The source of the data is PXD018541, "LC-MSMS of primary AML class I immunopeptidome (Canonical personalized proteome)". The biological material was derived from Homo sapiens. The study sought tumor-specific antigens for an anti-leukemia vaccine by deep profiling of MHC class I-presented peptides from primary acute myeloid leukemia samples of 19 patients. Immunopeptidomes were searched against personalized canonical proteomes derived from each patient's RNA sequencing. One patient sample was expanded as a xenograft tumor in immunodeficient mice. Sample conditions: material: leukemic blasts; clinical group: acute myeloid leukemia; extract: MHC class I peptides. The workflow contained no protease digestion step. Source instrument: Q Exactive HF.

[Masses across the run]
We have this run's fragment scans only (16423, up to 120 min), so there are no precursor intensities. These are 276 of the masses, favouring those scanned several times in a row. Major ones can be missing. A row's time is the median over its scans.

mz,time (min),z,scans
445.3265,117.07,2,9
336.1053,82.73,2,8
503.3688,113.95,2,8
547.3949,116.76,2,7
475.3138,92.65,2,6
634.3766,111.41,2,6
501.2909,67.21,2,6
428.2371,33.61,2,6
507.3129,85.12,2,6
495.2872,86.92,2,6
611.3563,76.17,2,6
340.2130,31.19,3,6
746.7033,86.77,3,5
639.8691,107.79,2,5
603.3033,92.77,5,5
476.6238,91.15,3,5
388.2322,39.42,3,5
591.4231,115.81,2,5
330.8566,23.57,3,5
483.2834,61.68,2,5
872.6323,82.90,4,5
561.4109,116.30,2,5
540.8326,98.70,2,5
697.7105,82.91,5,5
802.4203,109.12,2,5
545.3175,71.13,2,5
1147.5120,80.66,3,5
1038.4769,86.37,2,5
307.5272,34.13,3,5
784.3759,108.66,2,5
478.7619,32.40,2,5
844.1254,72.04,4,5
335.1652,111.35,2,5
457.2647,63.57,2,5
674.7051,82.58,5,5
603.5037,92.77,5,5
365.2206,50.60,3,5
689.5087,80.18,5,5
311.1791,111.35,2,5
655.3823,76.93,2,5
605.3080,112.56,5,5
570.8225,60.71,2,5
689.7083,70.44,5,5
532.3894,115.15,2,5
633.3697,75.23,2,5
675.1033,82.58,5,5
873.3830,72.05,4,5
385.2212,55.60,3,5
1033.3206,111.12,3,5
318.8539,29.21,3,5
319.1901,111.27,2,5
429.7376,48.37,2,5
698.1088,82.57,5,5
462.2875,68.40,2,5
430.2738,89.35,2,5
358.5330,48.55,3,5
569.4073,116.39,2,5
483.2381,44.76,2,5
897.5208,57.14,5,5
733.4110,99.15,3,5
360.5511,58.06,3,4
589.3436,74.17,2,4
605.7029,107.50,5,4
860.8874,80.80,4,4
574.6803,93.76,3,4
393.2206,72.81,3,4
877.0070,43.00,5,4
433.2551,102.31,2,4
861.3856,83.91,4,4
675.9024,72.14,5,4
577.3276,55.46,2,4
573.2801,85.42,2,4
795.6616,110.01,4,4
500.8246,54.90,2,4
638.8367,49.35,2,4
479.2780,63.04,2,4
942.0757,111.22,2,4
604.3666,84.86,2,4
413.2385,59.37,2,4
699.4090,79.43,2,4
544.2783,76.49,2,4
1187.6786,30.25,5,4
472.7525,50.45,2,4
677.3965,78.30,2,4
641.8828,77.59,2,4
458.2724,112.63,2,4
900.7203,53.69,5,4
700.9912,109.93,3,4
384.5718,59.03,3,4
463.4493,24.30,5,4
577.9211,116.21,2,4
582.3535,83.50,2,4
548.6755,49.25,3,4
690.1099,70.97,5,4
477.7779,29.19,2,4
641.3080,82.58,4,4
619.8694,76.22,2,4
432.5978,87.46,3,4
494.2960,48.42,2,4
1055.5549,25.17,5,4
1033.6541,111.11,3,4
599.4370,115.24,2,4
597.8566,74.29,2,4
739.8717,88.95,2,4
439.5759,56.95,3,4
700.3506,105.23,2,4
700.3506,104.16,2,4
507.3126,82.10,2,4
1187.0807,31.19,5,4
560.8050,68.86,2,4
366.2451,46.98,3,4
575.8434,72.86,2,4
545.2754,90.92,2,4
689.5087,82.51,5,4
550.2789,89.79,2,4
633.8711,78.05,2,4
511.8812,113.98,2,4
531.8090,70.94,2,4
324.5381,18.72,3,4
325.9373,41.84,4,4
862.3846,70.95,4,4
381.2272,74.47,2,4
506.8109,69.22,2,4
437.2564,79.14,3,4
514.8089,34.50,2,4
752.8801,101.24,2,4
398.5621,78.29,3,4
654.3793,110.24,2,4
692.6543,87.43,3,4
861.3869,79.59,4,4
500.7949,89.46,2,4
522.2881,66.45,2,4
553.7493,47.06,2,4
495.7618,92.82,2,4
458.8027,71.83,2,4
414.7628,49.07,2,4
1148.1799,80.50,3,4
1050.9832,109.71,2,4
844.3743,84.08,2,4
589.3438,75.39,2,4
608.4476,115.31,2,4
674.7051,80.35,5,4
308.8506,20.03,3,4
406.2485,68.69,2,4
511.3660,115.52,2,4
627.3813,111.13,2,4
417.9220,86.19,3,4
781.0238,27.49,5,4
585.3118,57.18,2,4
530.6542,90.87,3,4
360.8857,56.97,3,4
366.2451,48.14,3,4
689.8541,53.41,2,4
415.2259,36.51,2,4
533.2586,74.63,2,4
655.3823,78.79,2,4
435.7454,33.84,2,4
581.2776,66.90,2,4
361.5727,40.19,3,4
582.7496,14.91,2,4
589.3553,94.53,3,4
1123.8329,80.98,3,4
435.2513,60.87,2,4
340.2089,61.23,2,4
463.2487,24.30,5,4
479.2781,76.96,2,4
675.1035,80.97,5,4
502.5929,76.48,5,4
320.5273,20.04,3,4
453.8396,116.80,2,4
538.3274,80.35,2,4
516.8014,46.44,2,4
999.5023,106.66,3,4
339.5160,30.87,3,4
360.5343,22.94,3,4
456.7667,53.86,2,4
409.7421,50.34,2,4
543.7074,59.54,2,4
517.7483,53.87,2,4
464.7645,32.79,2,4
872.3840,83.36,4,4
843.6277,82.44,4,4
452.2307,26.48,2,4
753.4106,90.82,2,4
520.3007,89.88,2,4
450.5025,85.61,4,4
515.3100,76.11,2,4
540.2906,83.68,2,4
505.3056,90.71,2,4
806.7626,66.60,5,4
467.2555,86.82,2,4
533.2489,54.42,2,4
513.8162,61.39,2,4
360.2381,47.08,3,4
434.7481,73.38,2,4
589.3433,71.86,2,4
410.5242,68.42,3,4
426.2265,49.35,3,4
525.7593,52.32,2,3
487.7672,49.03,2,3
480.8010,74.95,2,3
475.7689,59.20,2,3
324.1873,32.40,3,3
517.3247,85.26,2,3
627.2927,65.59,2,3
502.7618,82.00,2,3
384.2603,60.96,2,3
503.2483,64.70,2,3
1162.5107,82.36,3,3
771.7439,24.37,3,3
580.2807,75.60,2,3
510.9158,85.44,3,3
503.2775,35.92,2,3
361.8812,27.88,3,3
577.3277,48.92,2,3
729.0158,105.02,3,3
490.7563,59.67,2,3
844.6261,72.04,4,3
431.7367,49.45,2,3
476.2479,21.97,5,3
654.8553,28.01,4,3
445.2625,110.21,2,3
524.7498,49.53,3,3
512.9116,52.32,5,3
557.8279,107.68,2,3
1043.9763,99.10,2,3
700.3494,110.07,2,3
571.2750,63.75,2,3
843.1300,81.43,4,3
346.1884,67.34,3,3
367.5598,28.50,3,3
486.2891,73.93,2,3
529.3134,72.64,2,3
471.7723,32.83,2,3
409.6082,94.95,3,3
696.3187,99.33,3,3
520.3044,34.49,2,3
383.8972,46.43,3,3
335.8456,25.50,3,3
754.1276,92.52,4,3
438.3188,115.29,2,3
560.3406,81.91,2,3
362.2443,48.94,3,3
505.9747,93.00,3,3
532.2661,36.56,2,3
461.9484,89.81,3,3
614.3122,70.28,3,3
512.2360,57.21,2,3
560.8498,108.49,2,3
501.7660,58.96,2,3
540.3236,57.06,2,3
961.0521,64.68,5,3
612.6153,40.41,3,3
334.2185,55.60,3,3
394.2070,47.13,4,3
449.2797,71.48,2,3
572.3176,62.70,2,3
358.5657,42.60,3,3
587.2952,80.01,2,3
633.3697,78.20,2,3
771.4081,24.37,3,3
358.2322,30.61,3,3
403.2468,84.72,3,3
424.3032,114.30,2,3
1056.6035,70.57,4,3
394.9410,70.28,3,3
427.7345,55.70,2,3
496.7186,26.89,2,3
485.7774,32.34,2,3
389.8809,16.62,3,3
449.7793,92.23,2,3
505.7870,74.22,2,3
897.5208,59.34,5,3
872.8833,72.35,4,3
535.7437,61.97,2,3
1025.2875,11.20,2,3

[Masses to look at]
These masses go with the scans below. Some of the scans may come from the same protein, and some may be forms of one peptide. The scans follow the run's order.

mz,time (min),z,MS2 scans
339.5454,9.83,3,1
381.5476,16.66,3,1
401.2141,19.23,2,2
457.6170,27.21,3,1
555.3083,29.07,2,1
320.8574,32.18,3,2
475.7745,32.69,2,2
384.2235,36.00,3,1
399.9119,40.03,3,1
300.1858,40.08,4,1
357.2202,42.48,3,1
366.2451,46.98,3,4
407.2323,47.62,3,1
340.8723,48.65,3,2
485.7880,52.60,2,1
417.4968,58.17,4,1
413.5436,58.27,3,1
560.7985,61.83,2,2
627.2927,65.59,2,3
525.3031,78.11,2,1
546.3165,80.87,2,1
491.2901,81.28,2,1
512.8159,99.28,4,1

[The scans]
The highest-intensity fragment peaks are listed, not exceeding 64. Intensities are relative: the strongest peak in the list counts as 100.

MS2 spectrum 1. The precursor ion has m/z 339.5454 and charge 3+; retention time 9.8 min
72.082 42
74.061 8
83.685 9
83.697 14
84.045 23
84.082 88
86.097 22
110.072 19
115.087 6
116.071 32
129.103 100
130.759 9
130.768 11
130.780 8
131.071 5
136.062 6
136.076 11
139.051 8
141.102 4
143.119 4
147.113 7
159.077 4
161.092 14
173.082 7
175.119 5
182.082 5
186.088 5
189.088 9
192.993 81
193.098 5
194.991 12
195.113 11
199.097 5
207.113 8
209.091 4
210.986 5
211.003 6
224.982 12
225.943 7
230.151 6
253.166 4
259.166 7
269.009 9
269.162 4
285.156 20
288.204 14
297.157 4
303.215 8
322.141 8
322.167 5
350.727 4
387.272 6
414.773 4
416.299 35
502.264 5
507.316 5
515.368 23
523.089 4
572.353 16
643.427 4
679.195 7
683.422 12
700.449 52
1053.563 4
Interpretation: STKGQVLRK (confidence 98%)
Identified fragments:
72.082,imm(V)
74.061,y(1)++
84.045,imm(Q-NH3)
84.082,imm(K-NH3)
86.097,imm(L/I)
129.103,y(1)-H2O+
147.113,y(1)+
161.092,a(2)+
189.088,b(2)+
285.156,int. GQV
303.215,y(2)+
350.727,y(6)++
414.773,y(7)++
416.299,y(3)+
502.264,b(5)+
515.368,y(4)+
643.427,y(5)+
683.422,y(6)-NH3+
700.449,y(6)+

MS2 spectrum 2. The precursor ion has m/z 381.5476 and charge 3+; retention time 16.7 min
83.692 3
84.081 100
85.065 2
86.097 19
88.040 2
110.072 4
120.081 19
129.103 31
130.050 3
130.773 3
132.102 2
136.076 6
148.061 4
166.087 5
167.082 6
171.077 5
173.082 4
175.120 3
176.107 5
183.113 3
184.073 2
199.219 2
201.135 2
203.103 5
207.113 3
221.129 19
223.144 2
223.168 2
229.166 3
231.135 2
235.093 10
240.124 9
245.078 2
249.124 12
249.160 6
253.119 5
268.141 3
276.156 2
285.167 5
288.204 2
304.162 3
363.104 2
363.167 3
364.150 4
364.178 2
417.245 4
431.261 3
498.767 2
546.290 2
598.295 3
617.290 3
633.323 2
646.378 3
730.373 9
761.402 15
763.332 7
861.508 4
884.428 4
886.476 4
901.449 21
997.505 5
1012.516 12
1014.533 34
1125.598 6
Interpretation: KQRPSEERI (confidence 99%)
Identified fragments:
84.081,imm(K-NH3)
86.097,imm(L/I)
132.102,y(1)+
229.166,a(2)+
288.204,y(2)+
417.245,y(3)+
498.767,y(8)-H2O++
546.290,y(4)+
633.323,y(5)+
730.373,y(6)+
886.476,y(7)+
997.505,y(8)-NH3+
1014.533,y(8)+

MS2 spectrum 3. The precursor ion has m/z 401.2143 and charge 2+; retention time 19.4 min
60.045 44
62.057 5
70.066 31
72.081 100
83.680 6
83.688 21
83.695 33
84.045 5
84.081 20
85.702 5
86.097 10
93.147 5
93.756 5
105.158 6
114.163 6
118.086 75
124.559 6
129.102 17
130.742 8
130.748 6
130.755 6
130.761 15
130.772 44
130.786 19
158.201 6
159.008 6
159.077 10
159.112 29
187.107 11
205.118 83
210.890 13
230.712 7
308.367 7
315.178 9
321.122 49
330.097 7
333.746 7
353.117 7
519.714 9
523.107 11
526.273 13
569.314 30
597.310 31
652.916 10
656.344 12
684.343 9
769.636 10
Interpretation: GTRGPGASV (confidence 99%)
Identified fragments:
60.045,imm(S)
70.066,imm(P)
72.081,imm(V)
118.086,y(1)+
159.077,b(2)+
187.107,y(2)-H2O+
205.118,y(2)+
315.178,b(3)+
526.273,b(6)+
569.314,a(7)+
597.310,b(7)+
656.344,a(8)+
684.343,b(8)+

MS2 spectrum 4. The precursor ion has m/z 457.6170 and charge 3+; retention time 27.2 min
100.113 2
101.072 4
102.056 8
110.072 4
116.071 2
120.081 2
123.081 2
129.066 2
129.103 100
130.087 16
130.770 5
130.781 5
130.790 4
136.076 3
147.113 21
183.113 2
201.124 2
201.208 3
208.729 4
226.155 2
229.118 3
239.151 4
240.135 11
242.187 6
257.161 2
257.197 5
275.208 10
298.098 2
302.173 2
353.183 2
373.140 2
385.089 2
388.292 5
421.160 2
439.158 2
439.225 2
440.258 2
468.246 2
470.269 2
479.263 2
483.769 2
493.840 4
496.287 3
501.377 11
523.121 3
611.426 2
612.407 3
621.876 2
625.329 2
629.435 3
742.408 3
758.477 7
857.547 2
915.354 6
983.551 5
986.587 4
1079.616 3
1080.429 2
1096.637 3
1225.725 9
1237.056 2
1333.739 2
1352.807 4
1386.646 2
Interpretation: KQKEVEQLIKK (confidence 99%)
Identified fragments:
101.072,imm(Q)
102.056,imm(E)
129.103,y(1)-H2O+
130.087,y(1)-NH3+
147.113,y(1)+
239.151,b(2)-H2O+
240.135,b(2)-NH3+
257.161,b(2)+
257.197,y(2)-H2O+
275.208,y(2)+
388.292,y(3)+
483.769,b(8)-NH3++
496.287,b(4)-H2O+
501.377,y(4)+
612.407,y(5)-NH3+
621.876,y(10)++
629.435,y(5)+
742.408,b(6)+
758.477,y(6)+
857.547,y(7)+
983.551,b(8)+
986.587,y(8)+
1079.616,b(9)-NH3+
1096.637,b(9)+
1225.725,y(10)-NH3+

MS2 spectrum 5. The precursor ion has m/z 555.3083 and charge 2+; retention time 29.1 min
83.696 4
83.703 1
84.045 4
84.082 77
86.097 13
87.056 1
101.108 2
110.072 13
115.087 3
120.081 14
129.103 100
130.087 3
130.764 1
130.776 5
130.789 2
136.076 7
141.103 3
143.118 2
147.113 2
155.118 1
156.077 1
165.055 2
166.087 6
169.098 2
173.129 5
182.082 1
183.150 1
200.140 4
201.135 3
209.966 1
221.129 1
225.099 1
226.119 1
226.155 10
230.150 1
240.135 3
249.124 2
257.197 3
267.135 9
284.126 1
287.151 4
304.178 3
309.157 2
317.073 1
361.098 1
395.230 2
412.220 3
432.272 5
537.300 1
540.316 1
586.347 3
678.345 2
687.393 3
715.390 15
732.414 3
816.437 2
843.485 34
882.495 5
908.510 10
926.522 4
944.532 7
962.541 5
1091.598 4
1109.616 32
Interpretation: FRKPGEKTF (confidence 99%)
Identified fragments:
84.045,imm(E-H2O)
84.082,imm(K-NH3)
101.108,imm(K)
120.081,imm(F)
166.087,y(1)+
249.124,y(2)-H2O+
267.135,y(2)+
284.126,int. PGE
287.151,b(2)-NH3+
304.178,b(2)+
395.230,y(3)+
412.220,int. KPGE
432.272,b(3)+
586.347,b(5)+
678.345,y(6)+
687.393,a(6)+
715.390,b(6)+
843.485,b(7)+
926.522,b(8)-H2O+
944.532,b(8)+
962.541,y(8)+
1109.616,precursor+

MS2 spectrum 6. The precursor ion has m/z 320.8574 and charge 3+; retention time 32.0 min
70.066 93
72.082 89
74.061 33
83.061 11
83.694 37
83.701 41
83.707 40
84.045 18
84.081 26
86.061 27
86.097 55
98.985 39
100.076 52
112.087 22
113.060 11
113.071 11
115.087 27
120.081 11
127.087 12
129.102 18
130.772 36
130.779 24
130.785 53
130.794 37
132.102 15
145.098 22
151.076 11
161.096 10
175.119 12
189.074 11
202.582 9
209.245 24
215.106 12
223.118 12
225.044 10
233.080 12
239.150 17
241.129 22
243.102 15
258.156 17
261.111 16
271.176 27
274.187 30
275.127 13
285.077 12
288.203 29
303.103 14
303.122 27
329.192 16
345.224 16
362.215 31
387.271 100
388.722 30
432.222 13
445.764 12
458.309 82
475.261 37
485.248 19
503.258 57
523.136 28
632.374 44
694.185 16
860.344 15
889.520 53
Interpretation: ATRSSAVRL (confidence 99%)
Identified fragments:
72.082,imm(V)
74.061,imm(T)
86.097,imm(L/I)
112.087,imm(R-NH3)
132.102,y(1)+
145.098,a(2)+
271.176,y(2)-NH3+
288.203,y(2)+
329.192,b(3)+
387.271,y(3)+
432.222,int. TRSS
458.309,y(4)+
475.261,a(5)+
485.248,b(5)-H2O+
503.258,b(5)+
632.374,y(6)+
889.520,y(8)+

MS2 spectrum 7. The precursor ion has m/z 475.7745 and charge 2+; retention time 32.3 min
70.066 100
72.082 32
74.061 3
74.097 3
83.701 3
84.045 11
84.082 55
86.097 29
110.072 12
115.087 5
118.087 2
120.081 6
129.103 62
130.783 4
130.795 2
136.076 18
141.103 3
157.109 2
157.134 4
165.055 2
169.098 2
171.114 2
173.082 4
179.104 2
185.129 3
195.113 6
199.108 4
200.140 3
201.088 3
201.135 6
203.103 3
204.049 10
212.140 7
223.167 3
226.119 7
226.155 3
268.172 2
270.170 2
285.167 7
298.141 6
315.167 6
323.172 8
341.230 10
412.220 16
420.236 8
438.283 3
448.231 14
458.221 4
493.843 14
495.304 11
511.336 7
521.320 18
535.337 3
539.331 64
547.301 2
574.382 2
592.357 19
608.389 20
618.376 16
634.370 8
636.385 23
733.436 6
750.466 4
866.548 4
Interpretation: IARPTPPQA (confidence 99%)
Identified fragments:
70.066,imm(P)
74.061,imm(T)
84.045,imm(Q-NH3)
86.097,imm(L/I)
157.134,a(2)+
171.114,int. PT-CO
185.129,b(2)+
195.113,int. PP
199.108,int. PT
201.088,y(2)-NH3+
226.119,int. PQ
270.170,b(5)++
298.141,y(3)-NH3+
315.167,y(3)+
323.172,int. PPQ
341.230,b(3)+
412.220,y(4)+
438.283,b(4)+
511.336,a(5)+
521.320,b(5)-H2O+
539.331,b(5)+
608.389,a(6)+
618.376,b(6)-H2O+
636.385,b(6)+
733.436,b(7)+

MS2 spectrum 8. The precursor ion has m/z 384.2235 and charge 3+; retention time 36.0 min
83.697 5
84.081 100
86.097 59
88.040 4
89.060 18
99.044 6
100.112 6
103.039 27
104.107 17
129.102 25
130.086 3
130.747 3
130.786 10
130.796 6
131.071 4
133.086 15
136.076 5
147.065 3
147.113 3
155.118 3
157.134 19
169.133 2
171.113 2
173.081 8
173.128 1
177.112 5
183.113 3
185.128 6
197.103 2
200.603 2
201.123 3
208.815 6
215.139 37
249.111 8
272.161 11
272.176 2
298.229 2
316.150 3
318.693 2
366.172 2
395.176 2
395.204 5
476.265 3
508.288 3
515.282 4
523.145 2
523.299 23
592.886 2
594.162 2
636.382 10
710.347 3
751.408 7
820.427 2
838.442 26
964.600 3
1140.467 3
Interpretation: KALSDLGRYK (confidence 99%)
Identified fragments:
84.081,imm(K-NH3)
86.097,imm(L/I)
88.040,imm(D)
129.102,y(1)-H2O+
130.086,y(1)-NH3+
136.076,imm(Y)
147.113,y(1)+
183.113,b(2)-NH3+
272.161,int. ALS
316.150,int. LSD
318.693,y(5)++
476.265,y(8)++
515.282,b(5)+
523.299,y(4)+
636.382,y(5)+
751.408,y(6)+
820.427,y(7)-H2O+
838.442,y(7)+

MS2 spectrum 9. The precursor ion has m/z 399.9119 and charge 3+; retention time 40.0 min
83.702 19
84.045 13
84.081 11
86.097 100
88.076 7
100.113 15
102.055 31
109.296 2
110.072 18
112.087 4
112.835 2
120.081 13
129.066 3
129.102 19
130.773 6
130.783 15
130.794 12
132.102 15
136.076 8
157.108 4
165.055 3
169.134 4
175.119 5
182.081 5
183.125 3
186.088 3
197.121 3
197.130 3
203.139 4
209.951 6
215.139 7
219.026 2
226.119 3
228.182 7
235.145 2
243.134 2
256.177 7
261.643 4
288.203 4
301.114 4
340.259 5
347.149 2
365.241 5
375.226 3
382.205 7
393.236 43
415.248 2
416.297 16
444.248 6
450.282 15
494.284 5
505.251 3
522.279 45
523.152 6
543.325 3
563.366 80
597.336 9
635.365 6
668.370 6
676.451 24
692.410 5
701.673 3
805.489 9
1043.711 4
Interpretation: RVHEIFKRI (confidence 99%)
Identified fragments:
84.045,imm(E-H2O)
84.081,imm(K-NH3)
86.097,imm(L/I)
102.055,imm(E)
110.072,imm(H)
112.087,imm(R-NH3)
120.081,b(2)-NH3++
132.102,y(1)+
197.121,b(3)++
215.139,int. EI-CO
228.182,a(2)+
243.134,int. EI
256.177,b(2)+
261.643,b(4)++
288.203,y(2)+
365.241,a(3)+
375.226,b(3)-H2O+
393.236,b(3)+
416.297,y(3)+
494.284,a(4)+
505.251,b(4)-NH3+
522.279,b(4)+
563.366,y(4)+
635.365,b(5)+
676.451,y(5)+
805.489,y(6)+

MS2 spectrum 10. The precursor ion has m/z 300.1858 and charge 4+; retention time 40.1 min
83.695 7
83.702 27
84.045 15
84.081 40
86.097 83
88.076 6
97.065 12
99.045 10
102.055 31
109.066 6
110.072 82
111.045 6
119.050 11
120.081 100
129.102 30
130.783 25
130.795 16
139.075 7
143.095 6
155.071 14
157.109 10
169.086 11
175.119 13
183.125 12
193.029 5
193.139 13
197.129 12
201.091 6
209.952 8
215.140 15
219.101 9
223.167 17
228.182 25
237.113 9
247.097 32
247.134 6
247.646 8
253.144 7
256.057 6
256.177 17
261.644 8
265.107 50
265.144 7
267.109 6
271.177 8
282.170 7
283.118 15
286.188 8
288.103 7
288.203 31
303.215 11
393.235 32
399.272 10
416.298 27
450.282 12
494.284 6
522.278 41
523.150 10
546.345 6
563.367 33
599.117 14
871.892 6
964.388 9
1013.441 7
The same neutral mass as scan 9, in a different charge state and at about the same time. Recurring here: that scan's b(2)+, b(3)+, b(4)+, b(4)++, y(2)+, y(3)+ and y(4)+.
Interpretation: RVHEIFKRI (confidence 99%)
Identified fragments:
84.045,imm(E-H2O)
84.081,imm(K-NH3)
86.097,imm(L/I)
102.055,imm(E)
110.072,imm(H)
120.081,imm(F)
228.182,a(2)+
256.177,b(2)+
261.644,b(4)++
267.109,int. HE
271.177,y(2)-NH3+
288.203,y(2)+
393.235,b(3)+
399.272,y(3)-NH3+
416.298,y(3)+
494.284,a(4)+
522.278,b(4)+
546.345,y(4)-NH3+
563.367,y(4)+

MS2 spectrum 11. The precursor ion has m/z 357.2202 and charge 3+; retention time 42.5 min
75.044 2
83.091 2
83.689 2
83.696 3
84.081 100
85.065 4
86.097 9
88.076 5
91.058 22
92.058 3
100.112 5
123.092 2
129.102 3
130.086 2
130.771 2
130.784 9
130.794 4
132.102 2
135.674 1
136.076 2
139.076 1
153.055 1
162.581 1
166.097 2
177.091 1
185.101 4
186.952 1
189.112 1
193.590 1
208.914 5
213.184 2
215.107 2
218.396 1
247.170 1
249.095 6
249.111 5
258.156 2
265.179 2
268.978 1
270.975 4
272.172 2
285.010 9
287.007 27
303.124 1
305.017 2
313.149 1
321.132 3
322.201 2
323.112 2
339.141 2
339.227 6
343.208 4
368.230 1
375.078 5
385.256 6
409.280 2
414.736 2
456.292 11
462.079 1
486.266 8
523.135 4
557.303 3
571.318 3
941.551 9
Interpretation: KTRLDAPRL (confidence 90%)
Identified fragments:
84.081,imm(K-NH3)
86.097,imm(L/I)
132.102,y(1)+
368.230,y(3)-NH3+
385.256,y(3)+
456.292,y(4)+
571.318,y(5)+
941.551,y(8)+

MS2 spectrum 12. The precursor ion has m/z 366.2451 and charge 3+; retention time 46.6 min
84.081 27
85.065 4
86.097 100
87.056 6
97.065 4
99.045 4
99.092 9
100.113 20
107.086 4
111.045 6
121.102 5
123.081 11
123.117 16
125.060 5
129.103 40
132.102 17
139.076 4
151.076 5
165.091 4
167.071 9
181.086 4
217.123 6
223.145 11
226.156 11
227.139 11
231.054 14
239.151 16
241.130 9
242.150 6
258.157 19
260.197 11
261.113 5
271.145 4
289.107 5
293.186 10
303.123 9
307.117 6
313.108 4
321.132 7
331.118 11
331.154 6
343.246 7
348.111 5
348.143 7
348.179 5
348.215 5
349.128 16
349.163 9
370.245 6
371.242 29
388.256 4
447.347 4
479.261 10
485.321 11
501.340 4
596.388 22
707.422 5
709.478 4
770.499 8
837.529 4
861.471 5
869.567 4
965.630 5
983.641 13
Interpretation: TRIPKIQKL (confidence 99%)
Identified fragments:
84.081,imm(K-NH3)
86.097,imm(L/I)
132.102,y(1)+
241.130,b(2)-NH3+
258.157,b(2)+
260.197,y(2)+
343.246,a(3)+
370.245,y(3)-H2O+
371.242,b(3)+
388.256,y(3)+
501.340,y(4)+
596.388,b(5)+
709.478,b(6)+
837.529,b(7)+
965.630,b(8)+

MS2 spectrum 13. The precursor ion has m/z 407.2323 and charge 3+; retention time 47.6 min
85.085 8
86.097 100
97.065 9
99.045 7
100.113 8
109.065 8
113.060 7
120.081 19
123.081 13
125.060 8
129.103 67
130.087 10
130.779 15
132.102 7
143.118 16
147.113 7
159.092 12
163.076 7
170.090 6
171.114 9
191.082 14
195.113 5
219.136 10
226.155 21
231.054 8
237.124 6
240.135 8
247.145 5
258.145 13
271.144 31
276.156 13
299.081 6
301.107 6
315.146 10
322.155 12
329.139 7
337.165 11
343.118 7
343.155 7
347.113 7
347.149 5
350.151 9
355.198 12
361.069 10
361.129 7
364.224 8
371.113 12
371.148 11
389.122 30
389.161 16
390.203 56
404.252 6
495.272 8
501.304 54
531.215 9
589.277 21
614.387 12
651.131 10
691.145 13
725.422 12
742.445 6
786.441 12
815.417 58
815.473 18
Interpretation: KYWQLPKEK (confidence 99%)
Identified fragments:
86.097,imm(L/I)
129.103,y(1)-H2O+
130.087,y(1)-NH3+
147.113,y(1)+
159.092,imm(W)
258.145,y(2)-H2O+
276.156,y(2)+
355.198,int. PKE
404.252,y(3)+
501.304,y(4)+
589.277,b(4)-NH3+
614.387,y(5)+
725.422,y(6)-NH3+
742.445,y(6)+

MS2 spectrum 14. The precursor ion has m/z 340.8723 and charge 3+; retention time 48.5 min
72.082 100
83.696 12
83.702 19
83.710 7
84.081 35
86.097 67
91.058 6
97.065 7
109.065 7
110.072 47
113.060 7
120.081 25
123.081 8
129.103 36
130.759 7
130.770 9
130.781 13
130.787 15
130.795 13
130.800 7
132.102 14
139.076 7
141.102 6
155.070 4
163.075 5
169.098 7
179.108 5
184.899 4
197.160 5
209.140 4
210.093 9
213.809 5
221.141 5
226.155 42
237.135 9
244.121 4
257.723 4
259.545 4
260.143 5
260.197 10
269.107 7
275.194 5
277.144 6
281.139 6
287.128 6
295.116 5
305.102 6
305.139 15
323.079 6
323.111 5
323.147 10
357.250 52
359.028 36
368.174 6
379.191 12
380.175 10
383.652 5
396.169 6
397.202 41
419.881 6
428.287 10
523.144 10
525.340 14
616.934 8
Interpretation: KMHVPAPKL (confidence 99%)
Identified fragments:
72.082,imm(V)
84.081,imm(K-NH3)
86.097,imm(L/I)
110.072,imm(H)
132.102,y(1)+
141.102,int. PA-CO
169.098,int. PA
209.140,int. HV-CO
226.155,int. PK
237.135,int. HV
260.143,b(2)+
260.197,y(2)+
269.107,int. MH
357.250,y(3)+
368.174,int. MHV
379.191,b(3)-H2O+
380.175,b(3)-NH3+
397.202,b(3)+
428.287,y(4)+
525.340,y(5)+

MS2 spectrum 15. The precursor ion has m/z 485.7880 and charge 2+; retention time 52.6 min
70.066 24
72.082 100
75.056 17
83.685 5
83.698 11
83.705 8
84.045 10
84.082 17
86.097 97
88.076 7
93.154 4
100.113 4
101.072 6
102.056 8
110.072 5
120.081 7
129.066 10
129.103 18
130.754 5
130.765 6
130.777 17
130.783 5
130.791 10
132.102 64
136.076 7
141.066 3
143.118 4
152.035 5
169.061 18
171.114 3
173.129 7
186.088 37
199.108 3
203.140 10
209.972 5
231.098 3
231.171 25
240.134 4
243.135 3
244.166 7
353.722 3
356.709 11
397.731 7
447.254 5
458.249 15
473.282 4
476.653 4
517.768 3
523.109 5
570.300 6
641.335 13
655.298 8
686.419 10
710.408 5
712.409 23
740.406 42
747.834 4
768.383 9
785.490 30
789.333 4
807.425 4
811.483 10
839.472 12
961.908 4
Interpretation: GQVERAVVI (confidence 99%)
Identified fragments:
72.082,imm(V)
84.045,imm(E-H2O)
86.097,imm(L/I)
101.072,imm(Q)
102.056,imm(E)
132.102,y(1)+
143.118,int. AV-CO
169.061,b(2)-NH3+
171.114,int. AV
186.088,b(2)+
231.171,y(2)+
570.300,b(5)+
641.335,b(6)+
686.419,y(6)+
712.409,a(7)+
740.406,b(7)+
785.490,y(7)+
811.483,a(8)+
839.472,b(8)+

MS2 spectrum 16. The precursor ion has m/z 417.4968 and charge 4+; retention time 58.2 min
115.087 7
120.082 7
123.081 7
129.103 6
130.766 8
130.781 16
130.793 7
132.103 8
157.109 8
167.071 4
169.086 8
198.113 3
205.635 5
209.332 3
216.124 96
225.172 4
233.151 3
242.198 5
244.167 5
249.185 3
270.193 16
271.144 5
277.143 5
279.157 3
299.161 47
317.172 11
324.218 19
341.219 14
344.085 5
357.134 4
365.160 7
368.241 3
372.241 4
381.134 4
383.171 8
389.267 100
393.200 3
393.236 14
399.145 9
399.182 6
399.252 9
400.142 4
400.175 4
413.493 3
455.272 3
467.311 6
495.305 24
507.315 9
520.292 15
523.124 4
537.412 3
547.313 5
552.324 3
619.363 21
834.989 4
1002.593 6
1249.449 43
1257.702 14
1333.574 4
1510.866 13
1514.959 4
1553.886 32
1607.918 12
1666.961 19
Interpretation: RPRPGTGLGRVMRTL (confidence 99%)
Identified fragments:
132.103,y(1)+
205.635,b(3)++
233.151,y(2)+
393.236,b(3)-NH3+
507.315,b(4)+
520.292,y(4)+
547.313,b(5)-NH3+
552.324,y(10)++
619.363,y(5)+
1002.593,y(9)+
1257.702,y(12)+
1510.866,y(14)+
1666.961,precursor+

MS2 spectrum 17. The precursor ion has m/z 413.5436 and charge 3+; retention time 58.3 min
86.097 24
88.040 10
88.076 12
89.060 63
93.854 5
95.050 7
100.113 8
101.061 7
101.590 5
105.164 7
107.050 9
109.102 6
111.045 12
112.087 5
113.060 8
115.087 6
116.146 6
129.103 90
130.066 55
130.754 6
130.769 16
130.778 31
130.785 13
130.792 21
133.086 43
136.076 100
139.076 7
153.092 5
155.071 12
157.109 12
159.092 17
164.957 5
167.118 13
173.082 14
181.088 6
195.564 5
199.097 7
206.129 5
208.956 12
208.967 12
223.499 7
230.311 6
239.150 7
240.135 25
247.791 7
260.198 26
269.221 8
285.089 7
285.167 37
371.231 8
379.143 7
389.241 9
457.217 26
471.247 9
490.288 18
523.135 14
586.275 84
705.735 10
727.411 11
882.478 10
Interpretation: RQWDYTEKL (confidence 99%)
Identified fragments:
86.097,imm(L/I)
88.040,imm(D)
112.087,imm(R-NH3)
136.076,imm(Y)
159.092,imm(W)
260.198,y(2)+
285.167,b(2)+
371.231,y(3)-H2O+
389.241,y(3)+
471.247,b(3)+
490.288,y(4)+
586.275,b(4)+

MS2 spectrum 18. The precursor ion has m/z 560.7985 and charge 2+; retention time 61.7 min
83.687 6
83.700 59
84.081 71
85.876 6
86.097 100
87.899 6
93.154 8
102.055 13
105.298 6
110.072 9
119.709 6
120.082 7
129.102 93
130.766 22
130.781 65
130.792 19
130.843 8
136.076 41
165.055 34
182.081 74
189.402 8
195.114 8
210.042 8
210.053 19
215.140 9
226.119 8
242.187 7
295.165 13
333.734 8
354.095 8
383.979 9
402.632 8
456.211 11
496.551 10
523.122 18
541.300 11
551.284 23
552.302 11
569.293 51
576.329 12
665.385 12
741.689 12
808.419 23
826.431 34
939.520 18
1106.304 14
Interpretation: TPEQIEKIY (confidence 95%)
Identified fragments:
84.081,imm(K-NH3)
86.097,imm(L/I)
102.055,imm(E)
136.076,imm(Y)
182.081,y(1)+
242.187,int. KI
295.165,y(2)+
456.211,b(4)+
541.300,a(5)+
551.284,b(5)-H2O+
552.302,y(4)+
569.293,b(5)+
665.385,y(5)+
808.419,b(7)-H2O+
826.431,b(7)+
939.520,b(8)+

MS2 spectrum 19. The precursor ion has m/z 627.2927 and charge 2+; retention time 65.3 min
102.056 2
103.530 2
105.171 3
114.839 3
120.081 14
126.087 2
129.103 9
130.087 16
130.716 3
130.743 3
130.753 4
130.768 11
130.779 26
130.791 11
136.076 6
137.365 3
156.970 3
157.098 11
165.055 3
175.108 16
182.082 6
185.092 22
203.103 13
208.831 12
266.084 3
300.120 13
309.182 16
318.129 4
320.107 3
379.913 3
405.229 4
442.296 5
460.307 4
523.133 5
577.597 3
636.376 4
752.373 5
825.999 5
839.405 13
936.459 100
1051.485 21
Interpretation: TTDPSVRWEY (confidence 99%)
Identified fragments:
102.056,imm(E)
136.076,imm(Y)
175.108,a(2)+
182.082,y(1)+
185.092,b(2)-H2O+
203.103,b(2)+
300.120,b(3)-H2O+
318.129,b(3)+
752.373,y(5)+
839.405,y(6)+
936.459,y(7)+
1051.485,y(8)+

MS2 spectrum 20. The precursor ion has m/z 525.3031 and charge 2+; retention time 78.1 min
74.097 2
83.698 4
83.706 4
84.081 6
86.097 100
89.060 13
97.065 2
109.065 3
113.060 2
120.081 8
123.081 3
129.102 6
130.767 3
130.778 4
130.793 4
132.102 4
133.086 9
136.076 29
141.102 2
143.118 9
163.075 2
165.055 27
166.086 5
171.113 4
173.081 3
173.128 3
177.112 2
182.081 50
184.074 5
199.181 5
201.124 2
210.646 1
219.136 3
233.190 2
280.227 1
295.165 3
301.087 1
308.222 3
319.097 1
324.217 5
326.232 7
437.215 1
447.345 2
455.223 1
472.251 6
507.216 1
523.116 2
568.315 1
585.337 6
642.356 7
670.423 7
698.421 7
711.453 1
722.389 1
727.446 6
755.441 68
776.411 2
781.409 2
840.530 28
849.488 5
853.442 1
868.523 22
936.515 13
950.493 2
Interpretation: ISDRLIGIY (confidence 99%)
Identified fragments:
86.097,imm(L/I)
136.076,imm(Y)
143.118,int. IG-CO
171.113,int. IG
173.128,a(2)+
182.081,y(1)+
201.124,b(2)+
295.165,y(2)+
455.223,b(4)-NH3+
472.251,b(4)+
568.315,b(5)-NH3+
585.337,b(5)+
670.423,a(6)+
698.421,b(6)+
727.446,a(7)+
755.441,b(7)+
840.530,a(8)+
849.488,y(7)+
868.523,b(8)+
936.515,y(8)+

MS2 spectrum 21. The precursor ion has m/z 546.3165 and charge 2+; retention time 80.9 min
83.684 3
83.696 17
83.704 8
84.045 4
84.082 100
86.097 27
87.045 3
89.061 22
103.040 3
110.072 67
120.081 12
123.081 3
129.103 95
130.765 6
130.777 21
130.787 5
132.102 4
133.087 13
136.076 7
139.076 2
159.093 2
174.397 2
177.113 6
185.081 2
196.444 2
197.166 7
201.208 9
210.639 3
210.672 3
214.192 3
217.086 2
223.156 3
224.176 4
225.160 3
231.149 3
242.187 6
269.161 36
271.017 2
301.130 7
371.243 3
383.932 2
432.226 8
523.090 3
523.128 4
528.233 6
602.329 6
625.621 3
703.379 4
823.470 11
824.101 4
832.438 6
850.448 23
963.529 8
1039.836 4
Interpretation: KLFTGLYHI (confidence 99%)
Identified fragments:
84.082,imm(K-NH3)
86.097,imm(L/I)
110.072,imm(H)
120.081,imm(F)
132.102,y(1)+
136.076,imm(Y)
214.192,a(2)+
224.176,b(2)-H2O+
225.160,b(2)-NH3+
242.187,b(2)+
269.161,y(2)+
371.243,b(3)-H2O+
432.226,y(3)+
602.329,y(5)+
703.379,y(6)+
823.470,b(7)+
832.438,y(7)-H2O+
850.448,y(7)+
963.529,y(8)+

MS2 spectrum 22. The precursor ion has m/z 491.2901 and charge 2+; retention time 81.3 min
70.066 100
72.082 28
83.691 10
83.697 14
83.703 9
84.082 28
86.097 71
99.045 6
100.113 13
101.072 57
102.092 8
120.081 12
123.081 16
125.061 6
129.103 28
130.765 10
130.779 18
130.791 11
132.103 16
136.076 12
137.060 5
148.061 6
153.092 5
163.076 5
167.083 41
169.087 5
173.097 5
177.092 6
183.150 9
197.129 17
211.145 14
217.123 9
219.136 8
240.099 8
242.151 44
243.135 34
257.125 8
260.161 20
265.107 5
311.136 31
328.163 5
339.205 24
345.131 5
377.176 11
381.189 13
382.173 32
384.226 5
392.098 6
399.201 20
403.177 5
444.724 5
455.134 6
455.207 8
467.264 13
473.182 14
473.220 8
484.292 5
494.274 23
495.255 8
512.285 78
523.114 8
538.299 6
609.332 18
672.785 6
Interpretation: QQAAIPIQI (confidence 99%)
Identified fragments:
70.066,imm(P)
86.097,imm(L/I)
101.072,a(1)+
132.103,y(1)+
183.150,int. IP-CO
211.145,int. IP
240.099,b(2)-NH3+
242.151,y(2)-H2O+
243.135,y(2)-NH3+
257.125,b(2)+
260.161,y(2)+
311.136,b(3)-NH3+
328.163,b(3)+
339.205,int. PIQ
381.189,b(4)-H2O+
382.173,b(4)-NH3+
384.226,int. QAAI
399.201,b(4)+
484.292,a(5)+
494.274,b(5)-H2O+
495.255,b(5)-NH3+
512.285,b(5)+
609.332,b(6)+

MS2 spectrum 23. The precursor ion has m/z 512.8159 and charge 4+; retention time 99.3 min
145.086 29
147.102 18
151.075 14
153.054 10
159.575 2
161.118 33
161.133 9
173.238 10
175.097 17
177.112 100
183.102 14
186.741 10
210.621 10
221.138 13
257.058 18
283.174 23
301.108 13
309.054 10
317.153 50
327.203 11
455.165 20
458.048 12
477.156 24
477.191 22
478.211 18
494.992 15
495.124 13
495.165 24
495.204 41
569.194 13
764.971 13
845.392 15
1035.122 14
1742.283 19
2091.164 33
Interpretation: unidentified

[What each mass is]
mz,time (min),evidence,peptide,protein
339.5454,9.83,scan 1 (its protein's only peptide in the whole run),STKGQVLRK,NIFK (rests on one peptide)
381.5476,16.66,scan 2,KQRPSEERI,KAT6A (or a close relative)
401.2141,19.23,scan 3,GTRGPGASV,BAG6
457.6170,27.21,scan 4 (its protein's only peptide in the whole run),KQKEVEQLIKK,PSMA4 (rests on one peptide)
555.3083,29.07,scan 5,FRKPGEKTF,NONO
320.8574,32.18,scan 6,ATRSSAVRL,VIM
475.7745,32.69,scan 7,IARPTPPQA,BAG6
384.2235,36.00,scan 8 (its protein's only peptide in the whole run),KALSDLGRYK,ZC3H7A (rests on one peptide)
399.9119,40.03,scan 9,RVHEIFKRI,POLR2A
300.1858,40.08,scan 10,RVHEIFKRI,POLR2A
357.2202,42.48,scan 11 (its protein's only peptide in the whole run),KTRLDAPRL,ALKBH5 (rests on one peptide)
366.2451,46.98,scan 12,TRIPKIQKL,HSPA8 (or a close relative)
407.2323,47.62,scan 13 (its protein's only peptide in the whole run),KYWQLPKEK,GEMIN4 (rests on one peptide)
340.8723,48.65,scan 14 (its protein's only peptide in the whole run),KMHVPAPKL,BOP1 (rests on one peptide)
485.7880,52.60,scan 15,GQVERAVVI,NONO
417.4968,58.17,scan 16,RPRPGTGLGRVMRTL,TMED9
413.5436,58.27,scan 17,RQWDYTEKL,MED12
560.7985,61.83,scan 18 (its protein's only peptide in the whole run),TPEQIEKIY,NME8 (rests on one peptide)
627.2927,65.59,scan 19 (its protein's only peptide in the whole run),TTDPSVRWEY,PLG (or a close relative) (rests on one peptide)
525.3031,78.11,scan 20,ISDRLIGIY,SMC4
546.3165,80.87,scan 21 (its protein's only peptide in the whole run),KLFTGLYHI,CCR2 (rests on one peptide)
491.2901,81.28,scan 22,QQAAIPIQI,BAG6
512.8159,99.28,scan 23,unlabelled,-

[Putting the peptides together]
- Scans 3, 7 and 22: 3 peptides of Large proline-rich protein BAG6 (BAG6, P46379). These scans cover residues 116-124, 371-379 and 504-512 of its 1132 residues.
- Scans 5 and 15: 2 peptides of Non-POU domain-containing octamer-binding protein (NONO, Q15233). These scans cover residues 62-70 and 172-180 of its 471 residues.